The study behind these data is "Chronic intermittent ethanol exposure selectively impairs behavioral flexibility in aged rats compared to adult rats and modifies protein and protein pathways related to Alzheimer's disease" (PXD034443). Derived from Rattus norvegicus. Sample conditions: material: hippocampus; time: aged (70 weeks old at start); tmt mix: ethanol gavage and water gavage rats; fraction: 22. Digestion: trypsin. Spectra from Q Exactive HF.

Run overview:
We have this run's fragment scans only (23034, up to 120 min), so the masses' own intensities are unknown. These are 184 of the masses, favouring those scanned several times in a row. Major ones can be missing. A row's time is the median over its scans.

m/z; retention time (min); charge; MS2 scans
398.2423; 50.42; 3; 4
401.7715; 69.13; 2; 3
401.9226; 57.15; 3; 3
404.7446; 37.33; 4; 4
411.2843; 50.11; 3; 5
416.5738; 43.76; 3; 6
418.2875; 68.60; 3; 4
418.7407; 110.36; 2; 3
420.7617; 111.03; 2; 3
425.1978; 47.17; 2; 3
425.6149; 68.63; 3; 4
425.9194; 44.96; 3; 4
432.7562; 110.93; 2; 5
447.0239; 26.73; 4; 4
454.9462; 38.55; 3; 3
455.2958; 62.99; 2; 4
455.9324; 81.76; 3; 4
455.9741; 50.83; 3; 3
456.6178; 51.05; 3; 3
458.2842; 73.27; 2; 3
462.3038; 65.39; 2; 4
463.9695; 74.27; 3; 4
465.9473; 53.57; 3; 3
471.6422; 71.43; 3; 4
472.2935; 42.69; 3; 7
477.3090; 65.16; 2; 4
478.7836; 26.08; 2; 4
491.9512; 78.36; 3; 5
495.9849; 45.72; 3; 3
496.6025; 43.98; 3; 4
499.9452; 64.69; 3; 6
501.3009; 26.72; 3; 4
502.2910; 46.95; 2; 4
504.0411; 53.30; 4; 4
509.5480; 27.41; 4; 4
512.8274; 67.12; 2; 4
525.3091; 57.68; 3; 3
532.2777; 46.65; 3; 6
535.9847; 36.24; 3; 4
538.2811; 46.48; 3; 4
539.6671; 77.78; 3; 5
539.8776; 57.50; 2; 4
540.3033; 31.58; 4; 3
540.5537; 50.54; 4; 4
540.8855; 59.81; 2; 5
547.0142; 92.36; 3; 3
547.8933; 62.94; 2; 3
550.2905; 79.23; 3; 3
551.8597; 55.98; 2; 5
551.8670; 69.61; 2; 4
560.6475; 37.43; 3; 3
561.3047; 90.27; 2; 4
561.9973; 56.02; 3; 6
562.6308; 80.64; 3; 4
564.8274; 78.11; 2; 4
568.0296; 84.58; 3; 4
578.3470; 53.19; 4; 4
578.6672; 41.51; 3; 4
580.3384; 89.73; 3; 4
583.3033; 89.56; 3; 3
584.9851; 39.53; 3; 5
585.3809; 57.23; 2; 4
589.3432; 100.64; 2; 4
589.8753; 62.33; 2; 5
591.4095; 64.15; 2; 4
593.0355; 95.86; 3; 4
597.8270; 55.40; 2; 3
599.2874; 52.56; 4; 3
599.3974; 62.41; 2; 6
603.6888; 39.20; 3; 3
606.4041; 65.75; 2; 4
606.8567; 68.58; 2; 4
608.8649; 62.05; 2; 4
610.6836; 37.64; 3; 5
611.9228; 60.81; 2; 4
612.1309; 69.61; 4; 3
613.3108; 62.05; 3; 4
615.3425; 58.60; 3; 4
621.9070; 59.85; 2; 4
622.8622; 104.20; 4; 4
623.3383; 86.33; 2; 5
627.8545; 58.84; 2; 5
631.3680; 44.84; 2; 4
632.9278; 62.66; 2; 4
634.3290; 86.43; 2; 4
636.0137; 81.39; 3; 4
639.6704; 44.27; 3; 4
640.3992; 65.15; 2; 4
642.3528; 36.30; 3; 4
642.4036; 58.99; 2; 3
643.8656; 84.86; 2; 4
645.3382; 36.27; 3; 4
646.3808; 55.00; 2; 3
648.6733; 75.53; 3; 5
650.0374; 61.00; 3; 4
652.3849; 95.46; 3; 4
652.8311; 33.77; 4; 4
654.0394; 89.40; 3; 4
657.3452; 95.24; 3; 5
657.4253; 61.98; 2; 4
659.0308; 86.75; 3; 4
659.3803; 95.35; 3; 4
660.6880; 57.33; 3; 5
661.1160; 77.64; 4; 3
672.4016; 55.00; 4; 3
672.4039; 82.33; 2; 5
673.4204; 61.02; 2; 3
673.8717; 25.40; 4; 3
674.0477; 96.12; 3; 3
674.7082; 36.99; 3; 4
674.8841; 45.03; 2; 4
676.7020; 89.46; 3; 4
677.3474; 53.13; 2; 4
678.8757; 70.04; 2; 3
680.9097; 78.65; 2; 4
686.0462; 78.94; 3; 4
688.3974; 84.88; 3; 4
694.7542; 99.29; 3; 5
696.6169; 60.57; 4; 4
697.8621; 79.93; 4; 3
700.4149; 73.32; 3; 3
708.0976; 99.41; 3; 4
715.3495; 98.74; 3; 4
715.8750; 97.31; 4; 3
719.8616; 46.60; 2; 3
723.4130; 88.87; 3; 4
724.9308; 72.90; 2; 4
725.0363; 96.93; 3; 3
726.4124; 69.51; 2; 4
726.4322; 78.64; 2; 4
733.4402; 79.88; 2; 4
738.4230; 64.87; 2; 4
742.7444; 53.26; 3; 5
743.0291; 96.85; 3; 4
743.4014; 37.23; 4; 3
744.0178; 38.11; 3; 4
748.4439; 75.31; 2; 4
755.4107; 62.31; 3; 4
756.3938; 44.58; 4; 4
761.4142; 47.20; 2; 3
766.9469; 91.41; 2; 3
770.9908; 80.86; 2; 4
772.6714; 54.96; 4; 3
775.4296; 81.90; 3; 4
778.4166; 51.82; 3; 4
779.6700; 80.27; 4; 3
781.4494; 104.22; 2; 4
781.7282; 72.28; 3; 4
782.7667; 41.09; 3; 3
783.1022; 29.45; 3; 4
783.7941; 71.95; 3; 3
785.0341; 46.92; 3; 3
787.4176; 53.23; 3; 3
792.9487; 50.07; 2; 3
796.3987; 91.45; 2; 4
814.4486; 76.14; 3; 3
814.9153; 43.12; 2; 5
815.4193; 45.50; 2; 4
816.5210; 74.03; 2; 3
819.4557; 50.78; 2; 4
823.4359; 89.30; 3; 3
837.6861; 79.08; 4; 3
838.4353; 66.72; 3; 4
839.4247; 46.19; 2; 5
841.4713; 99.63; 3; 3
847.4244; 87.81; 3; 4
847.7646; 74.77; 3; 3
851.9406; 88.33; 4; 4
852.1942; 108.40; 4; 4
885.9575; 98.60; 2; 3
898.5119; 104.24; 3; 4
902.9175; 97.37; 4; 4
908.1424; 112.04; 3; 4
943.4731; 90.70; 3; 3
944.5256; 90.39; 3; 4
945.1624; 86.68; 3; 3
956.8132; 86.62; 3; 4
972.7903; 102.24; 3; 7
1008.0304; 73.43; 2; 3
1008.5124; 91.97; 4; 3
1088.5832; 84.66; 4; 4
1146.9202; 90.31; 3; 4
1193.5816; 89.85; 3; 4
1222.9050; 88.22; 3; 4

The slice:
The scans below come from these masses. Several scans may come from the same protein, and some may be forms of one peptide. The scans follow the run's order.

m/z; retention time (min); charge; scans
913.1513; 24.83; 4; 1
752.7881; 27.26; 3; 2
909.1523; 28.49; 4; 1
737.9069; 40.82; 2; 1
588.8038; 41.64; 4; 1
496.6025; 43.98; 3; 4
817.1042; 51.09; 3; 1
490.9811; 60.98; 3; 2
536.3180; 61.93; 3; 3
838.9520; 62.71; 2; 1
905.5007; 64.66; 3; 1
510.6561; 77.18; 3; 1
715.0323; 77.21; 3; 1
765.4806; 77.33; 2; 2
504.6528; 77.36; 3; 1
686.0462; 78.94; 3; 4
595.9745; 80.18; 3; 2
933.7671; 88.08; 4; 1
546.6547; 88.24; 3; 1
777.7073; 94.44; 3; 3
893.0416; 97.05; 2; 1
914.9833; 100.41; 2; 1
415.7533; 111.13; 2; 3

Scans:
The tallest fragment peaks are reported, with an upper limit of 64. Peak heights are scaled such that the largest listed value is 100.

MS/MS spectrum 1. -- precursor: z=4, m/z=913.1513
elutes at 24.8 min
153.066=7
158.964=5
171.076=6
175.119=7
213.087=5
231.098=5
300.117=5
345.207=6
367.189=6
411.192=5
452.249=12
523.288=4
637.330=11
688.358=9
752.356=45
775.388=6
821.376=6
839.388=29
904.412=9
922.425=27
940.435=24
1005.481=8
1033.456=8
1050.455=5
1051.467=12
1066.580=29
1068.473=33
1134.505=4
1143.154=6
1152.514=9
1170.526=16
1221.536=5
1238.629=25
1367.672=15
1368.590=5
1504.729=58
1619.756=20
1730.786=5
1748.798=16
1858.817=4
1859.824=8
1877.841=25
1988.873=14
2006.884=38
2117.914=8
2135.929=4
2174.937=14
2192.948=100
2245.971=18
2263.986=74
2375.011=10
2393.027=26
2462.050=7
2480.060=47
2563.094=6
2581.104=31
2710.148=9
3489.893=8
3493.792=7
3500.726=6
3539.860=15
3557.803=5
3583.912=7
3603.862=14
Best match: (tmtpro)-M(ox)ANDSTETSEAGEEEEDHEGDSENK(tmtpro)ER (99%)
Ions assigned: 175.119 -> y1, 213.087 -> int(TE-H2O), 231.098 -> int(TE), 452.249 -> b1, 523.288 -> b2, 637.330 -> b3, 688.358 -> b4-CH4SO, 752.356 -> b4, 775.388 -> b5-CH4SO, 821.376 -> b5-H2O, 839.388 -> b5, 922.425 -> b6-H2O, 940.435 -> b6, 1005.481 -> b7-CH4SO, 1051.467 -> b7-H2O, 1066.580 -> y6, 1068.473 -> y15++, 1152.514 -> b8-H2O, 1170.526 -> b8, 1238.629 -> y8, 1367.672 -> y9, 1368.590 -> b10-H2O, 1504.729 -> y10, 1619.756 -> y11, 1730.786 -> y12-H2O, 1748.798 -> y12, 1859.824 -> y13-H2O, 1877.841 -> y13, 1988.873 -> y14-H2O, 2006.884 -> y14, 2117.914 -> y15-H2O, 2135.929 -> y15, 2174.937 -> y16-H2O, 2192.948 -> y16, 2245.971 -> y17-H2O, 2263.986 -> y17, 2375.011 -> y18-H2O, 2393.027 -> y18, 2462.050 -> y19-H2O, 2480.060 -> y19, 2563.094 -> y20-H2O, 2581.104 -> y20, 2710.148 -> y21

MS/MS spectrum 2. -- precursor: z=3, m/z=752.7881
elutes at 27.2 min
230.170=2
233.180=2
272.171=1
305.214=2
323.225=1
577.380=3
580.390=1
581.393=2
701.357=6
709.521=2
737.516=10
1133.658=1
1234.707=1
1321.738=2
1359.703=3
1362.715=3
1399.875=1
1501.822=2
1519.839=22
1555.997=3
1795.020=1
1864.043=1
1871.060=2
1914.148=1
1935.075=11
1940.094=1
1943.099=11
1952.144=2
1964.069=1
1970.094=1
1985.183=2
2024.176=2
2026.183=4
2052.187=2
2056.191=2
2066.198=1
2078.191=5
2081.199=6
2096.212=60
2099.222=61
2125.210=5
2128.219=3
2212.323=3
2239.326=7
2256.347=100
Best match: (tmtpro)-K(tmtpro)PTSTK(tmtpro)PSSSAPR (90%)
Ions assigned: 272.171 -> y2, 305.214 -> whole tag, 701.357 -> y7, 709.521 -> a1, 737.516 -> b1, 1133.658 -> y8, 1234.707 -> y9, 1321.738 -> y10, 1501.822 -> y12-H2O, 1519.839 -> y12, 1555.997 -> b6, 1914.148 -> b10, 1985.183 -> b11, 2256.347 -> parent

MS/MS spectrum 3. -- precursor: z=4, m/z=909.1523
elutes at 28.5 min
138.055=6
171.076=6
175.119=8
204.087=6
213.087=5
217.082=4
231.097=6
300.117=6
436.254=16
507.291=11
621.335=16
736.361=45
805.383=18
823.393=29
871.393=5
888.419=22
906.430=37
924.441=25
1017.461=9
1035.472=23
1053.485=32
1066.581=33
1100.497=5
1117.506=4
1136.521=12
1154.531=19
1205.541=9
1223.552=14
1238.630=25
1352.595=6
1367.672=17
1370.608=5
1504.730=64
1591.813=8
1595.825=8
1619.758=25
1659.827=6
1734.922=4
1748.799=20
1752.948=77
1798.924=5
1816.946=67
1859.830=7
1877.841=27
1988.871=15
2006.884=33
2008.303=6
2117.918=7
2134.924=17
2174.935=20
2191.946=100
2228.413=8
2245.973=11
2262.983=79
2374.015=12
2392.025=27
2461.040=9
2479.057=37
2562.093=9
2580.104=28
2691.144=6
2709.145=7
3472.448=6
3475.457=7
Against scan 1, the neutral mass is about 16.00 Da lighter. The peaks in common include that scan's y6, y8, y9, y10, y11, y12, y13 and y14. Shifted by that mass: that scan's b1 to 436.254, b2 to 507.291, b3 to 621.335, b4 to 736.361, b5 to 823.393.
Best match: (tmtpro)-MANDSTETSEAGEEEEDHEGDSENK(tmtpro)ER (99%)
Ions assigned: 175.119 -> y1, 213.087 -> int(TE-H2O), 217.082 -> int(SE), 231.097 -> int(TE), 436.254 -> b1, 507.291 -> b2, 621.335 -> b3, 736.361 -> b4, 805.383 -> b5-H2O, 823.393 -> b5, 906.430 -> b6-H2O, 924.441 -> b6, 1035.472 -> b7-H2O, 1053.485 -> b7, 1066.581 -> y6, 1136.521 -> b8-H2O, 1154.531 -> b8, 1223.552 -> b9-H2O, 1238.630 -> y8, 1352.595 -> b10-H2O, 1367.672 -> y9, 1370.608 -> b10, 1504.730 -> y10, 1619.758 -> y11, 1748.799 -> y12, 1859.830 -> y13-H2O, 1877.841 -> y13, 1988.871 -> y14-H2O, 2006.884 -> y14, 2117.918 -> y15-H2O, 2174.935 -> y16-H2O, 2245.973 -> y17-H2O

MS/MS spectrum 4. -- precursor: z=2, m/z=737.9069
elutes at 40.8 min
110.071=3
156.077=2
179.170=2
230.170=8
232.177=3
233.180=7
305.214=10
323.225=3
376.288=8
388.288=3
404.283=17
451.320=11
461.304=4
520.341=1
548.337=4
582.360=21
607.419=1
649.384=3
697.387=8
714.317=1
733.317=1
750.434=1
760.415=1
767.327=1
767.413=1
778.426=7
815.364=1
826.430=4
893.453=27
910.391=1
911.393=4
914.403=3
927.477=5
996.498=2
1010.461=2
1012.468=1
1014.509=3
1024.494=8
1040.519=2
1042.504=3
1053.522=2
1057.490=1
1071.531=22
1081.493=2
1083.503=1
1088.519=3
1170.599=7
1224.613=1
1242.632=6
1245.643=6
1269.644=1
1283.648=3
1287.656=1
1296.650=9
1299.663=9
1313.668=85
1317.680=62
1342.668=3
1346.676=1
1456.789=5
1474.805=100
Best match: (tmtpro)-VGSTEN(deam)MK(tmtpro) (99%)
Ions assigned: 305.214 -> whole tag, 376.288 -> a1, 404.283 -> b1, 451.320 -> y1, 461.304 -> b2, 520.341 -> a3, 548.337 -> b3, 582.360 -> y2, 649.384 -> b4, 697.387 -> y3, 750.434 -> a5, 760.415 -> b5-H2O, 778.426 -> b5, 826.430 -> y4, 893.453 -> b6, 927.477 -> y5, 996.498 -> y6-H2O, 1014.509 -> y6, 1024.494 -> b7, 1053.522 -> y7-H2O, 1071.531 -> y7, 1474.805 -> parent

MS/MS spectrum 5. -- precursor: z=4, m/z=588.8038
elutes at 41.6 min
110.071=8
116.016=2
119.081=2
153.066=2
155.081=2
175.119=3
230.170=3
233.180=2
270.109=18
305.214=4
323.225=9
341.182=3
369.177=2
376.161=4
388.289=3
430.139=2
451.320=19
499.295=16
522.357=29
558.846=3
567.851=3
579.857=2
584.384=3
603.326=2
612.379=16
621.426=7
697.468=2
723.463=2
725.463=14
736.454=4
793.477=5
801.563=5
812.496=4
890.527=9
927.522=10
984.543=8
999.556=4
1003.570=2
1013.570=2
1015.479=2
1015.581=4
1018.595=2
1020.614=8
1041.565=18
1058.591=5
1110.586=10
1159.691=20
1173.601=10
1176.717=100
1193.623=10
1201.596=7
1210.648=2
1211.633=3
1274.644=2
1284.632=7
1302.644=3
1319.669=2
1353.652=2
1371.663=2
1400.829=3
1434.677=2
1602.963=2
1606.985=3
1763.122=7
Best match: (tmtpro)-GHIISDGGC(cam)TC(cam)PGDVAK(tmtpro) (99%)
Ions assigned: 110.071 -> immonium H, 270.109 -> int(PGD), 305.214 -> whole tag, 369.177 -> int(PGDV), 430.139 -> int(C(cam)PGD), 451.320 -> y1, 499.295 -> b2, 522.357 -> y2, 584.384 -> a3, 612.379 -> b3, 621.426 -> y3, 697.468 -> a4, 725.463 -> b4, 736.454 -> y4, 793.477 -> y5, 812.496 -> b5, 890.527 -> y6, 927.522 -> b6, 984.543 -> b7, 1013.570 -> a8, 1041.565 -> b8, 1173.601 -> a9, 1201.596 -> b9, 1274.644 -> a10, 1284.632 -> b10-H2O, 1302.644 -> b10

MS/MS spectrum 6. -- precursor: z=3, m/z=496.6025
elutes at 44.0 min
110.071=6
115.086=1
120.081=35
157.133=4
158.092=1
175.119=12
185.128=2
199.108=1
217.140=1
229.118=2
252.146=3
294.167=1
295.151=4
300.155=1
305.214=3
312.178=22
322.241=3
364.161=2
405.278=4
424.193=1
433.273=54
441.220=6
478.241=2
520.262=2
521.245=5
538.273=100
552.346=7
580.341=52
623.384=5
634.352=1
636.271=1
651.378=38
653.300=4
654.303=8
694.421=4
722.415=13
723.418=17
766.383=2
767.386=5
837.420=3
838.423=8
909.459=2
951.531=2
Best match: (tmtpro)-QFAALDPEHR (99%)
Ions assigned: 110.071 -> immonium H, 120.081 -> immonium F, 157.133 -> int(AL-CO), 158.092 -> y1-NH3, 175.119 -> y1, 185.128 -> int(AL), 229.118 -> int(LD), 294.167 -> y2-H2O, 295.151 -> y2-NH3, 300.155 -> int(ALD), 305.214 -> whole tag, 312.178 -> y2, 364.161 -> int(PEH), 405.278 -> a1, 424.193 -> y3-NH3, 433.273 -> b1, 441.220 -> y3, 520.262 -> y4-H2O, 521.245 -> y4-NH3, 538.273 -> y4, 552.346 -> a2, 580.341 -> b2, 623.384 -> a3, 634.352 -> b3-NH3, 636.271 -> y5-NH3, 651.378 -> b3, 653.300 -> y5, 694.421 -> a4, 722.415 -> b4, 766.383 -> y6, 837.420 -> y7

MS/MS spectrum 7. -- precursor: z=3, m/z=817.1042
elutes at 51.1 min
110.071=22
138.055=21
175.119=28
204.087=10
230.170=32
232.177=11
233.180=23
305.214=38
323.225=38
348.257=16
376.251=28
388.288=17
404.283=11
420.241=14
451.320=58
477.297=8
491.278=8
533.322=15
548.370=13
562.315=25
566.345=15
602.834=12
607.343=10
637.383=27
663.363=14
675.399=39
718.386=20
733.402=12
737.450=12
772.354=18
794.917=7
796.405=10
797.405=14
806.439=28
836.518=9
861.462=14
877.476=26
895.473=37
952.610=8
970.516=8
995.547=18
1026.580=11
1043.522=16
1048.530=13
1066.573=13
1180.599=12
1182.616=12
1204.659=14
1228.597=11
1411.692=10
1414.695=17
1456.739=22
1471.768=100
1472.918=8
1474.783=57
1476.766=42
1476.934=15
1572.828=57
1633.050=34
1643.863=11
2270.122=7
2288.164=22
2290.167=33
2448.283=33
Best match: (tmtpro)-DAALMAPGVDK(tmtpro)PQQEDR (99%)
Ions assigned: 175.119 -> y1, 305.214 -> whole tag, 420.241 -> b1, 491.278 -> b2, 562.315 -> b3, 602.834 -> y7++, 675.399 -> b4, 772.354 -> y6, 806.439 -> b5, 877.476 -> b6, 1204.659 -> y7, 1572.828 -> y11, 1643.863 -> y12

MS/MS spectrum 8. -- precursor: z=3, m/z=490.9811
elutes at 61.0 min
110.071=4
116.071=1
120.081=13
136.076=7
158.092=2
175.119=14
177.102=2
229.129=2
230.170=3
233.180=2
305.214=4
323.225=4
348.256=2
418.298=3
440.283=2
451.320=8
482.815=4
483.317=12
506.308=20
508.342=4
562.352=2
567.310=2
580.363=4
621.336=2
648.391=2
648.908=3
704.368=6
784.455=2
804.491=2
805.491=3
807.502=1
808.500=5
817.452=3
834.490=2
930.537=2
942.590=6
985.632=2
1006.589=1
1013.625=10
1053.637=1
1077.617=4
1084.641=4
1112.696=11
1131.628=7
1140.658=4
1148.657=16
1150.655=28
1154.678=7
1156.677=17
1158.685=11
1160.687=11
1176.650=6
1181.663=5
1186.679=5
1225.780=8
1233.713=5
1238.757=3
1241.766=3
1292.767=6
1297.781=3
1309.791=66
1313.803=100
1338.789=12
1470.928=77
Best match: (tmtpro)-LK(tmtpro)DFIAR (65%); else (tmtpro)-LK(tmtpro)DFLAR (30%)
Mass alone cannot separate the I and L versions.
Ions assigned under the best match: 120.081 -> immonium F, 158.092 -> y1-NH3, 175.119 -> y1, 229.129 -> y2-NH3, 305.214 -> whole tag, 418.298 -> b1, 483.317 -> b3++, 506.308 -> y4, 621.336 -> y5, 648.908 -> b6++, 1053.637 -> y6, 1112.696 -> b4, 1225.780 -> b5, 1470.928 -> parent

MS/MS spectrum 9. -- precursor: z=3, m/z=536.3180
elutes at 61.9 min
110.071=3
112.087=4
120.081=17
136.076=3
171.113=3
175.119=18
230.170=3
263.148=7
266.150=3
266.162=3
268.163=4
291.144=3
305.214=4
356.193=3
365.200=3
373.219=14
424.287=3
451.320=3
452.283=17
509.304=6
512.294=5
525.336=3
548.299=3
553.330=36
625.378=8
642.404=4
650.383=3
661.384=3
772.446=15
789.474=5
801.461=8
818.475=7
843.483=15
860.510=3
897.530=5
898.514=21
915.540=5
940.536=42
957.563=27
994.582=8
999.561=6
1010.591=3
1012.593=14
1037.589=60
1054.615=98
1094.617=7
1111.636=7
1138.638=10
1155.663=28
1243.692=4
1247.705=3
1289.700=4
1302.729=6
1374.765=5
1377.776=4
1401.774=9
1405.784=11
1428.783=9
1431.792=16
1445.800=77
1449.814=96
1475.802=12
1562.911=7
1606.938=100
Best match: (tmtpro)-FTPPAFIRPTR (99%)
Ions assigned: 112.087 -> immonium R-NH3, 120.081 -> immonium F, 175.119 -> y1, 266.150 -> int(PPA), 305.214 -> whole tag, 356.193 -> y3-NH3, 373.219 -> y3, 424.287 -> a1, 452.283 -> b1, 512.294 -> y4-NH3, 525.336 -> a2, 553.330 -> b2, 625.378 -> y5-NH3, 642.404 -> y5, 650.383 -> b3, 772.446 -> y6-NH3, 789.474 -> y6, 818.475 -> b5, 843.483 -> y7-NH3, 860.510 -> y7, 940.536 -> y8-NH3, 957.563 -> y8, 1037.589 -> y9-NH3, 1054.615 -> y9, 1138.638 -> y10-NH3, 1155.663 -> y10, 1606.938 -> parent

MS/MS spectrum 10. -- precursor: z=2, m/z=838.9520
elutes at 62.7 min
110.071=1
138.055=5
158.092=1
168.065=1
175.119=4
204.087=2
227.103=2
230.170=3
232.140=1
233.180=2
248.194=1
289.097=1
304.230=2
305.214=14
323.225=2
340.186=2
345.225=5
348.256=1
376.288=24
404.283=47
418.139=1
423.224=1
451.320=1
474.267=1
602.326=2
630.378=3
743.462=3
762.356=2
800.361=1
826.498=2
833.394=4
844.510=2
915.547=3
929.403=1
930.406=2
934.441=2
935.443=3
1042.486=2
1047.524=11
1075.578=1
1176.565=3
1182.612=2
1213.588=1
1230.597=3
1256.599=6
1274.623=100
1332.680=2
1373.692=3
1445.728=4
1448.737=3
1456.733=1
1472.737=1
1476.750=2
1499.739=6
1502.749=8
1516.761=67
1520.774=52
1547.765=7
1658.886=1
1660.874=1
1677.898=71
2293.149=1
Best match: (tmtpro)-VPELTAC(cam)QELGR (99%)
Ions assigned: 158.092 -> y1-NH3, 175.119 -> y1, 232.140 -> y2, 305.214 -> whole tag, 340.186 -> int(PEL), 345.225 -> y3, 376.288 -> a1, 404.283 -> b1, 418.139 -> int(C(cam)QE), 474.267 -> y4, 602.326 -> y5, 630.378 -> b3, 743.462 -> b4, 762.356 -> y6, 826.498 -> b5-H2O, 833.394 -> y7, 844.510 -> b5, 915.547 -> b6, 934.441 -> y8, 1047.524 -> y9, 1075.578 -> b7, 1176.565 -> y10, 1256.599 -> y11-NH3, 1332.680 -> b9

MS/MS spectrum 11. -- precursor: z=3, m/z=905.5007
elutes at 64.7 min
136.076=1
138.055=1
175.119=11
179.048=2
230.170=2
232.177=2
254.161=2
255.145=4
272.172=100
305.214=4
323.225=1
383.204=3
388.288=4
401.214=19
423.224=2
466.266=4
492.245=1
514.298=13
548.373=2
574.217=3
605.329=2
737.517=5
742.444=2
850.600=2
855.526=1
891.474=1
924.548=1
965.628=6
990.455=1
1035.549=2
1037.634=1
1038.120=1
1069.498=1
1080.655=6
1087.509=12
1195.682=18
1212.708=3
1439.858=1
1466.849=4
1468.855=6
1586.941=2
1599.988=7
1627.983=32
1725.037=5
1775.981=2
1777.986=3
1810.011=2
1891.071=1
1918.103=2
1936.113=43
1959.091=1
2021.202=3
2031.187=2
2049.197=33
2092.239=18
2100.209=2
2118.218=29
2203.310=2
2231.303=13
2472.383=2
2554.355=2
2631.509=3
Best match: (tmtpro)-K(tmtpro)LDDDK(tmtpro)PPDIC(triox)LEPR (85%)
Ions assigned: 175.119 -> y1, 254.161 -> y2-H2O, 255.145 -> y2-NH3, 272.172 -> y2, 305.214 -> whole tag, 383.204 -> y3-H2O, 401.214 -> y3, 423.224 -> int(PPDI), 514.298 -> y4, 574.217 -> int(PPDIC(triox)), 737.517 -> b1, 742.444 -> int(DK(tmtpro)PP), 850.600 -> b2, 965.628 -> b3, 990.455 -> y8, 1069.498 -> y9-H2O, 1080.655 -> b4, 1087.509 -> y9, 1195.682 -> b5, 1599.988 -> a6, 1627.983 -> b6, 1725.037 -> b7

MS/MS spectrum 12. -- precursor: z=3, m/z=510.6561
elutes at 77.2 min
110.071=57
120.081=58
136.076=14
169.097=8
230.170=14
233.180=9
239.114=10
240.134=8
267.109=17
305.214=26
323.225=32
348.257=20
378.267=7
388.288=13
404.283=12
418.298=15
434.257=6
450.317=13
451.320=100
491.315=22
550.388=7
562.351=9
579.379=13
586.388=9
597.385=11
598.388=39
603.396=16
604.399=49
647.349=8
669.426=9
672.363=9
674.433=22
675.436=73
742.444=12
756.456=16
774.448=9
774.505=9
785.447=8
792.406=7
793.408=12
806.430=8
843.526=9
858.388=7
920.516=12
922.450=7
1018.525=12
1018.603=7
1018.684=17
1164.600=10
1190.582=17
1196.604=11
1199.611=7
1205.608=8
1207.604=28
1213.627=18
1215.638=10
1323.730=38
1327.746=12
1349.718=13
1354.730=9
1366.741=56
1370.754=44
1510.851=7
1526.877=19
Best match: (tmtpro)-VSLAVSAFK(tmtpro) (99%)
Ions assigned: 120.081 -> immonium F, 305.214 -> whole tag, 404.283 -> b1, 451.320 -> y1, 491.315 -> b2, 586.388 -> b3-H2O, 598.388 -> y2, 604.399 -> b3, 669.426 -> y3, 675.436 -> b4, 756.456 -> y4, 774.505 -> b5, 843.526 -> b6-H2O

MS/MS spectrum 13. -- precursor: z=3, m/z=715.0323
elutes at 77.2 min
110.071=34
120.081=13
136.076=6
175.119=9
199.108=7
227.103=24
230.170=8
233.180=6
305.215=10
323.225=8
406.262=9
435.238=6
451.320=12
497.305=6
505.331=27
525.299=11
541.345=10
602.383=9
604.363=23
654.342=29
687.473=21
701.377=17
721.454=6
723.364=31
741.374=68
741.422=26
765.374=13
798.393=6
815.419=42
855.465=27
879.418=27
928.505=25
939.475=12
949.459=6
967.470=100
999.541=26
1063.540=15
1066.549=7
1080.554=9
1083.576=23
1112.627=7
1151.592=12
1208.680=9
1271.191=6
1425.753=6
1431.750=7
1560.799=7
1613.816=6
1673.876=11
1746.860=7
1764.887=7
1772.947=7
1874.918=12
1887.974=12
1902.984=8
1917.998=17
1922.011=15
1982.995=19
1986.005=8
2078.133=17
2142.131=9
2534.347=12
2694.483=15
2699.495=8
Best match: (tmtpro)-GYESPEIALNC(cam)GIM(ox)LR (99%)
Ions assigned: 136.076 -> immonium Y, 175.119 -> y1, 305.215 -> whole tag, 435.238 -> y3, 497.305 -> a2, 525.299 -> b2, 541.345 -> y5-CH4SO, 654.342 -> b3, 701.377 -> y6-CH4SO, 723.364 -> b4-H2O, 741.374 -> b4, 765.374 -> y6, 815.419 -> y7-CH4SO, 879.418 -> y7, 928.505 -> y8-CH4SO, 939.475 -> a6, 949.459 -> b6-H2O, 967.470 -> b6, 999.541 -> y9-CH4SO, 1063.540 -> y9, 1080.554 -> b7, 1112.627 -> y10-CH4SO, 1151.592 -> b8, 1425.753 -> y13-CH4SO

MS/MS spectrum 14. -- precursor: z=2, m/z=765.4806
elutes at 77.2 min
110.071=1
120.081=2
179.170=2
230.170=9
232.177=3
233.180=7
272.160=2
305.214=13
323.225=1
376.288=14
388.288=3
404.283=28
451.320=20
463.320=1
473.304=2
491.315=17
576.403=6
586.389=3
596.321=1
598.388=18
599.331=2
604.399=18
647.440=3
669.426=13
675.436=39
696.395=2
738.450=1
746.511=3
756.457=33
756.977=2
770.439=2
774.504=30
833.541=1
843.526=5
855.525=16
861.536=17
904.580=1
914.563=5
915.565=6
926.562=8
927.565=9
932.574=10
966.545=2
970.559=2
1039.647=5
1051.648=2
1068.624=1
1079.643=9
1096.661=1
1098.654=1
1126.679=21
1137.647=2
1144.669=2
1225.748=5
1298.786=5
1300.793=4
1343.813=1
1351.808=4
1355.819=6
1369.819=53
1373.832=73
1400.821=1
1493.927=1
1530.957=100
Same neutral mass as scan 12, at another charge and at about the same time. The peaks in common include that scan's b2, b3, b4, b5, y1, y2, y3 and y4.
Best match: (tmtpro)-VSLAVSAFK(tmtpro) (99%)
Ions assigned: 120.081 -> immonium F, 272.160 -> int(SLA), 305.214 -> whole tag, 376.288 -> a1, 404.283 -> b1, 451.320 -> y1, 463.320 -> a2, 473.304 -> b2-H2O, 491.315 -> b2, 576.403 -> a3, 586.389 -> b3-H2O, 598.388 -> y2, 604.399 -> b3, 647.440 -> a4, 669.426 -> y3, 675.436 -> b4, 738.450 -> y4-H2O, 746.511 -> a5, 756.457 -> y4, 774.504 -> b5, 833.541 -> a6, 843.526 -> b6-H2O, 855.525 -> y5, 861.536 -> b6, 904.580 -> a7, 914.563 -> b7-H2O, 915.565 -> b7-H2O iso1, 926.562 -> y6, 932.574 -> b7, 1039.647 -> y7, 1051.648 -> a8, 1079.643 -> b8, 1126.679 -> y8

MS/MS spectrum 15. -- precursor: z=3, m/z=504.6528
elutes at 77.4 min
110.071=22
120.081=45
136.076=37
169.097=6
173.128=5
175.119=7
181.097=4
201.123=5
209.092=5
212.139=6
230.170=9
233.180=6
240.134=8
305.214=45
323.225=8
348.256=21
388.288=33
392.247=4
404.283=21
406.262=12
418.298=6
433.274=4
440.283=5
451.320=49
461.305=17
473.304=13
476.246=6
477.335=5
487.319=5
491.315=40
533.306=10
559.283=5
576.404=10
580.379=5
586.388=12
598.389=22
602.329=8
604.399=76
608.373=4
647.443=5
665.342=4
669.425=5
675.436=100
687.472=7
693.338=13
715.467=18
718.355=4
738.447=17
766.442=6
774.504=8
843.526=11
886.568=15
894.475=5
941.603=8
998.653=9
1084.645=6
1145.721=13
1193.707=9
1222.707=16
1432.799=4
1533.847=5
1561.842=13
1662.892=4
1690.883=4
Relative to scan 12, the neutral mass is about 18.01 Da lighter. Shared peaks include that scan's b1, b2, b3, b4, b5, y1, y2 and y3. Moved by the same mass: that scan's y4 to 738.447.
Best match: (tmtpro)-VSLAVS(-h2o)AFK(tmtpro) (90%)
Ions assigned: 120.081 -> immonium F, 169.097 -> int(VS(-h2o)), 173.128 -> int(SL-CO), 201.123 -> int(SL), 240.134 -> int(AVS(-h2o)), 305.214 -> whole tag, 404.283 -> b1, 451.320 -> y1, 473.304 -> b2-H2O, 491.315 -> b2, 576.404 -> a3, 580.379 -> y2-H2O, 586.388 -> b3-H2O, 598.389 -> y2, 604.399 -> b3, 647.443 -> a4, 669.425 -> y3, 675.436 -> b4, 738.447 -> y4, 774.504 -> b5, 843.526 -> b6

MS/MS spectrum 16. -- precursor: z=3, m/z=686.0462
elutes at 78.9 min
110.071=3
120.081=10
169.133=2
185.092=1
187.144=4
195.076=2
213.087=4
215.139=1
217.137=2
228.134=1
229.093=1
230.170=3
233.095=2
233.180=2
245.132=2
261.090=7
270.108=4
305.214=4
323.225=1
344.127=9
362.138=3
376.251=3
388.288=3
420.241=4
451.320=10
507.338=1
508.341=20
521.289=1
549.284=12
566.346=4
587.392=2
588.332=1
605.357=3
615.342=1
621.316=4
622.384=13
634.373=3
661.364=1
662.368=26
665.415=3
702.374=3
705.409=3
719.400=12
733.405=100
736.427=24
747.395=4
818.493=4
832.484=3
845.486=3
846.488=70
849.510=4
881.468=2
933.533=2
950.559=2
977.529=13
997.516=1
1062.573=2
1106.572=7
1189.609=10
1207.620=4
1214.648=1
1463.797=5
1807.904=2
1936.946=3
Best match: (tmtpro)-DEIAIMETINNGK(tmtpro) (99%)
Ions assigned: 187.144 -> int(TI-CO), 215.139 -> int(TI), 217.137 -> int(IM-CO), 228.134 -> int(IN), 229.093 -> int(NN), 233.095 -> int(ME-CO), 245.132 -> int(IM), 261.090 -> int(ME), 305.214 -> whole tag, 344.127 -> int(MET-H2O), 362.138 -> int(MET), 420.241 -> b1, 451.320 -> y1, 508.341 -> y2, 521.289 -> a2, 549.284 -> b2, 605.357 -> y3-NH3, 622.384 -> y3, 634.373 -> a3, 662.368 -> b3, 705.409 -> a4, 719.400 -> y4-NH3, 733.405 -> b4, 736.427 -> y4, 818.493 -> a5, 832.484 -> y5-NH3, 846.488 -> b5, 849.510 -> y5, 933.533 -> y6-NH3, 950.559 -> y6, 977.529 -> b6, 1062.573 -> y7-NH3, 1106.572 -> b7, 1189.609 -> b8-H2O, 1207.620 -> b8

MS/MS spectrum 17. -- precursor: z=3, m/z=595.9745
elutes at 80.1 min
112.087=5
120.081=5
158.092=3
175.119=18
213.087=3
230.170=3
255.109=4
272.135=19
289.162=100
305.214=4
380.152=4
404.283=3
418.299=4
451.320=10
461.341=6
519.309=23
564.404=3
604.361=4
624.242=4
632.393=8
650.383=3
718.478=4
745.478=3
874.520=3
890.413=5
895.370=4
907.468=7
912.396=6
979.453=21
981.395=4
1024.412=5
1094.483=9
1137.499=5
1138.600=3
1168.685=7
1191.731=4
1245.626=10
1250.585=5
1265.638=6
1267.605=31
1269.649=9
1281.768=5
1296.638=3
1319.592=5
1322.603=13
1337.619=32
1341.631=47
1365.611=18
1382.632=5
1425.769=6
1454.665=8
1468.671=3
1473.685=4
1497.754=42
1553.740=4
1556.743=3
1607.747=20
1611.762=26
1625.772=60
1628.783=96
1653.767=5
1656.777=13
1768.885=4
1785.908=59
Best match: (tmtpro)-VDILENQLMDNR with a sodium ion in place of a proton (+21.982 Da) (unlocalised) (90%)
Ions assigned: 112.087 -> immonium R-NH3, 158.092 -> y1-NH3, 175.119 -> y1, 272.135 -> y2-NH3, 289.162 -> y2, 305.214 -> whole tag, 404.283 -> b1, 519.309 -> b2, 632.393 -> b3, 745.478 -> b4, 890.413 -> y7, 1024.412 -> y8-NH3, 1137.499 -> y9-NH3, 1138.600 -> b7, 1250.585 -> y10-NH3, 1267.605 -> y10, 1365.611 -> y11-NH3, 1382.632 -> y11, 1497.754 -> b10, 1785.908 -> parent

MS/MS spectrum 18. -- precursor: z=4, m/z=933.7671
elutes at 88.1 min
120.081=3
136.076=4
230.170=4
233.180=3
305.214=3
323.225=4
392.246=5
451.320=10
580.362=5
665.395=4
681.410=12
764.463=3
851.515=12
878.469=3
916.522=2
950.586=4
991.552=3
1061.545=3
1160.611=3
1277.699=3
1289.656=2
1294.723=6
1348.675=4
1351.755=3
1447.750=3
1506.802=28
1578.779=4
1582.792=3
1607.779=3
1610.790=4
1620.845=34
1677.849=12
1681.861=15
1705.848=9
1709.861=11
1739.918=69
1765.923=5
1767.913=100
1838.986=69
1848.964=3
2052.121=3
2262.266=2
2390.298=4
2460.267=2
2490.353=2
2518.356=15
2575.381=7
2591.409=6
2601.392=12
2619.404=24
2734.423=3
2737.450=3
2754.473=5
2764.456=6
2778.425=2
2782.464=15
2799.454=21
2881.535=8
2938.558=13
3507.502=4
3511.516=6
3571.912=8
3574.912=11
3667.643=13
Best match: not identified

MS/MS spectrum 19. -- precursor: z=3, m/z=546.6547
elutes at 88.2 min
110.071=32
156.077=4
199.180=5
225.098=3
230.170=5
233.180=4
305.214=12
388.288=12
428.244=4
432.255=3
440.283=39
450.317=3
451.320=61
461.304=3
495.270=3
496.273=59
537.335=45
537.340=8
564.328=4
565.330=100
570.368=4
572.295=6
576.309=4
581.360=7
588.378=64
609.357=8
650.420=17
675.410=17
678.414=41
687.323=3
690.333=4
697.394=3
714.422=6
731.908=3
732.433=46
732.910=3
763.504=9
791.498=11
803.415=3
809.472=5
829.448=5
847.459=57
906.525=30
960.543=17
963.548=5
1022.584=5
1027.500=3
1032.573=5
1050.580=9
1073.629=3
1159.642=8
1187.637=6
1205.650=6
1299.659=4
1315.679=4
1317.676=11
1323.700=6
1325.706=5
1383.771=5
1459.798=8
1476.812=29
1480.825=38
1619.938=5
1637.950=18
Best match: (tmtpro)-PYLIDGSHK(tmtpro) (99%)
Ions assigned: 110.071 -> immonium H, 225.098 -> int(SH), 305.214 -> whole tag, 451.320 -> y1, 537.335 -> a2, 565.330 -> b2, 570.368 -> y2-H2O, 588.378 -> y2, 650.420 -> a3, 675.410 -> y3, 678.414 -> b3, 714.422 -> y4-H2O, 732.433 -> y4, 763.504 -> a4, 791.498 -> b4, 829.448 -> y5-H2O, 847.459 -> y5, 906.525 -> b5, 960.543 -> y6, 963.548 -> b6, 1022.584 -> a7, 1032.573 -> b7-H2O, 1050.580 -> b7, 1073.629 -> y7, 1159.642 -> a8, 1187.637 -> b8, 1637.950 -> parent

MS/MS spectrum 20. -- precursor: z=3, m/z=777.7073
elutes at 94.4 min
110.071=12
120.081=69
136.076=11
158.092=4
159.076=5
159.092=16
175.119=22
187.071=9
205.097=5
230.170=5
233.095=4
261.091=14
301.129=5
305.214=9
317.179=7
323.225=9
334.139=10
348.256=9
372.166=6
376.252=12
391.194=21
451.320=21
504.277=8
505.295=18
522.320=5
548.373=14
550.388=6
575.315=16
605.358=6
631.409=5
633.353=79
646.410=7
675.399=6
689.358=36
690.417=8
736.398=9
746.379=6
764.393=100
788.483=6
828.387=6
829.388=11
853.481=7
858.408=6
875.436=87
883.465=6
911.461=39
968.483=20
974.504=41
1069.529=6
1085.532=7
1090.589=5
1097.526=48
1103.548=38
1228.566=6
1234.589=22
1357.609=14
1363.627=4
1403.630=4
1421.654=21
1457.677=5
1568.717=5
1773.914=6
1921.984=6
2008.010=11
Best match: (tmtpro)-AEQMFGEMEVWNAISER (99%)
Ions assigned: 120.081 -> immonium F, 158.092 -> y1-NH3, 159.076 -> int(GE-CO), 159.092 -> immonium W, 175.119 -> y1, 187.071 -> int(GE), 205.097 -> int(FG), 233.095 -> int(EM-CO), 261.091 -> int(EM), 301.129 -> int(WN), 305.214 -> whole tag, 334.139 -> int(FGE), 348.256 -> a1, 372.166 -> int(WNA), 376.252 -> b1, 391.194 -> y3, 504.277 -> y4, 505.295 -> b2, 575.315 -> y5, 605.358 -> a3, 633.353 -> b3, 689.358 -> y6, 736.398 -> a4, 746.379 -> b4-H2O, 764.393 -> b4, 858.408 -> y7-NH3, 875.436 -> y7, 883.465 -> a5, 911.461 -> b5, 968.483 -> b6, 974.504 -> y8, 1069.529 -> a7, 1085.532 -> y9-H2O, 1097.526 -> b7, 1103.548 -> y9, 1228.566 -> b8, 1234.589 -> y10, 1357.609 -> b9, 1363.627 -> y11, 1403.630 -> y12-NH3

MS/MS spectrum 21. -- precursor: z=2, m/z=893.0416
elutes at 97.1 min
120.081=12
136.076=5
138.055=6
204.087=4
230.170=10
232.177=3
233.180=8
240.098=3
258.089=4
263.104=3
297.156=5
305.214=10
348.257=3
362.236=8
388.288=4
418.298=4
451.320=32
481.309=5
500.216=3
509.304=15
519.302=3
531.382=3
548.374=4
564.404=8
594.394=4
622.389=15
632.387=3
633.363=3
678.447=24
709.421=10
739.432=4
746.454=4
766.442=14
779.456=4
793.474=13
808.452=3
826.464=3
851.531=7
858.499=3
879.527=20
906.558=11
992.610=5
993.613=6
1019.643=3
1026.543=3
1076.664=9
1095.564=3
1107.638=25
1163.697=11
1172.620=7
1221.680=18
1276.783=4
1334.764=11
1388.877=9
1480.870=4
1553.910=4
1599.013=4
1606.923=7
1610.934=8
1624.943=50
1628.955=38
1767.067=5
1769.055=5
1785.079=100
Best match: (tmtpro)-GFLSGLLDNIK(tmtpro) (99%)
Ions assigned: 120.081 -> immonium F, 305.214 -> whole tag, 362.236 -> b1, 451.320 -> y1, 481.309 -> a2, 509.304 -> b2, 564.404 -> y2, 594.394 -> a3, 622.389 -> b3, 678.447 -> y3, 709.421 -> b4, 766.442 -> b5, 793.474 -> y4, 851.531 -> a6, 879.527 -> b6, 906.558 -> y5, 992.610 -> b7, 993.613 -> b7 iso1, 1019.643 -> y6, 1076.664 -> y7, 1107.638 -> b8, 1163.697 -> y8, 1221.680 -> b9, 1276.783 -> y9, 1334.764 -> b10, 1785.079 -> parent

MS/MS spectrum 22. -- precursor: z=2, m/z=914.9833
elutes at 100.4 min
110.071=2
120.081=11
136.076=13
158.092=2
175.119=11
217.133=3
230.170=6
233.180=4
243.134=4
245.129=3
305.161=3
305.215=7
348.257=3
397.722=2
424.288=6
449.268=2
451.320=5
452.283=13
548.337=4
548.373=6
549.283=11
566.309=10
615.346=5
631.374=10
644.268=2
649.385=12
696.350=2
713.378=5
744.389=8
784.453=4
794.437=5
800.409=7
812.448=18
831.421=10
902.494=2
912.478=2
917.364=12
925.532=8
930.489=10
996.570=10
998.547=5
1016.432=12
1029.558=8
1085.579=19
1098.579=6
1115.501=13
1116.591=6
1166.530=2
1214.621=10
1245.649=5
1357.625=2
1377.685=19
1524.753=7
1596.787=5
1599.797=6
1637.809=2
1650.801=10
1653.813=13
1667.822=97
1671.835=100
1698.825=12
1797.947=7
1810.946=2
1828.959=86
Best match: (tmtpro)-FYESVVSFPFFR (99%)
Ions assigned: 120.081 -> immonium F, 136.076 -> immonium Y, 158.092 -> y1-NH3, 175.119 -> y1, 305.161 -> y2-NH3, 305.215 -> whole tag, 424.288 -> a1, 452.283 -> b1, 549.283 -> y4-NH3, 566.309 -> y4, 615.346 -> b2, 696.350 -> y5-NH3, 713.378 -> y5, 744.389 -> b3, 800.409 -> y6, 831.421 -> b4, 902.494 -> a5, 912.478 -> b5-H2O, 930.489 -> b5, 998.547 -> y8, 1029.558 -> b6, 1085.579 -> y9, 1098.579 -> b7-H2O, 1116.591 -> b7, 1214.621 -> y10, 1245.649 -> b8-H2O, 1377.685 -> y11, 1828.959 -> parent

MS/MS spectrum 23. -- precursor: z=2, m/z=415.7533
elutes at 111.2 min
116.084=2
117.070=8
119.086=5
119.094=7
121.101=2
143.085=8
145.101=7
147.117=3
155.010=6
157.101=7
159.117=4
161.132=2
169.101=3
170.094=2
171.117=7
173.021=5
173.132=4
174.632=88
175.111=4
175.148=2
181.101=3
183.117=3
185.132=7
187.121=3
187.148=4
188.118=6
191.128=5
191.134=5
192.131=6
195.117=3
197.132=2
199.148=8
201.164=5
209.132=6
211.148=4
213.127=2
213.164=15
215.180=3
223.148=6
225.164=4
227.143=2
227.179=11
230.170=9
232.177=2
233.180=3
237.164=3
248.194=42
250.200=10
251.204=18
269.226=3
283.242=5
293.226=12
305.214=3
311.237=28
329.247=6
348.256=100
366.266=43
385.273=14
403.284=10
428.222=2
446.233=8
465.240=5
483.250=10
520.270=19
Best match: unknown

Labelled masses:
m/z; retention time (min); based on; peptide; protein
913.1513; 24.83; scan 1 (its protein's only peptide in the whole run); (tmtpro)-M(ox)ANDSTETSEAGEEEEDHEGDSENK(tmtpro)ER; Vat1l (rests on one peptide)
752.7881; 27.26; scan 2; (tmtpro)-K(tmtpro)PTSTK(tmtpro)PSSSAPR; Map4
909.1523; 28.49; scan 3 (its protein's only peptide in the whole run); (tmtpro)-MANDSTETSEAGEEEEDHEGDSENK(tmtpro)ER; Vat1l (rests on one peptide)
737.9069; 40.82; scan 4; (tmtpro)-VGSTEN(deam)MK(tmtpro); Map4
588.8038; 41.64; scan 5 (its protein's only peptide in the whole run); (tmtpro)-GHIISDGGC(cam)TC(cam)PGDVAK(tmtpro); Gmpr (rests on one peptide)
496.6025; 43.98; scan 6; (tmtpro)-QFAALDPEHR; Phf24
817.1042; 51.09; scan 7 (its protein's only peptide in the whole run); (tmtpro)-DAALMAPGVDK(tmtpro)PQQEDR; Cobl (rests on one peptide)
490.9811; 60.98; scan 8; (tmtpro)-LK(tmtpro)DFIAR (I or L uncertain); Gstm7 (or a close relative)
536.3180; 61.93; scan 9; (tmtpro)-FTPPAFIRPTR; Phf24
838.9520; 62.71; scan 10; (tmtpro)-VPELTAC(cam)QELGR; Sptbn4
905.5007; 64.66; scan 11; (tmtpro)-K(tmtpro)LDDDK(tmtpro)PPDIC(triox)LEPR; Phf24
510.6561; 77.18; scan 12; (tmtpro)-VSLAVSAFK(tmtpro); Phf24
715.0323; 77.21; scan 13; (tmtpro)-GYESPEIALNC(cam)GIM(ox)LR; Cab39
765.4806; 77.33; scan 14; (tmtpro)-VSLAVSAFK(tmtpro); Phf24
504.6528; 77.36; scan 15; (tmtpro)-VSLAVS(-h2o)AFK(tmtpro); Phf24
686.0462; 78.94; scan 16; (tmtpro)-DEIAIMETINNGK(tmtpro); Aldh9a1
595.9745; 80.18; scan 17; (tmtpro)-VDILENQLMDNR plus a sodium ion in place of a proton (+21.982 Da), site not determined; Gstm7
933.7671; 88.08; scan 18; unassigned; -
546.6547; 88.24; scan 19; (tmtpro)-PYLIDGSHK(tmtpro); Gstm7 (or a close relative)
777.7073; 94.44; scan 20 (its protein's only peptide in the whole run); (tmtpro)-AEQMFGEMEVWNAISER; Prpf40a (rests on one peptide)
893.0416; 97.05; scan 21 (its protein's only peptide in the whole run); (tmtpro)-GFLSGLLDNIK(tmtpro); Timm44 (rests on one peptide)
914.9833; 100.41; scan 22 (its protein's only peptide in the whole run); (tmtpro)-FYESVVSFPFFR; Kcnq3 (rests on one peptide)
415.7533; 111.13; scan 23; unassigned; -

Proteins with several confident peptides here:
- Scans 2 and 4: 2 peptides of Microtubule-associated protein 4 (Map4, Q5M7W5). These scans cover residues 881-893 and 913-920 of its 1057 residues.
- Scans 6, 9, 11, 12, 14 and 15: 4 peptides of PHD finger protein 24 (Phf24, A0A8I6GMB9). These scans cover residues 17-25, 99-124 and 251-260 of its 400 residues.
- Scans 8, 17 and 19: 3 peptides of Glutathione S-transferase Mu 7 (Gstm7, P08009). These scans cover residues 61-69, 97-108 and 181-187 of its 218 residues. 2 of the peptides could also come from a close relative.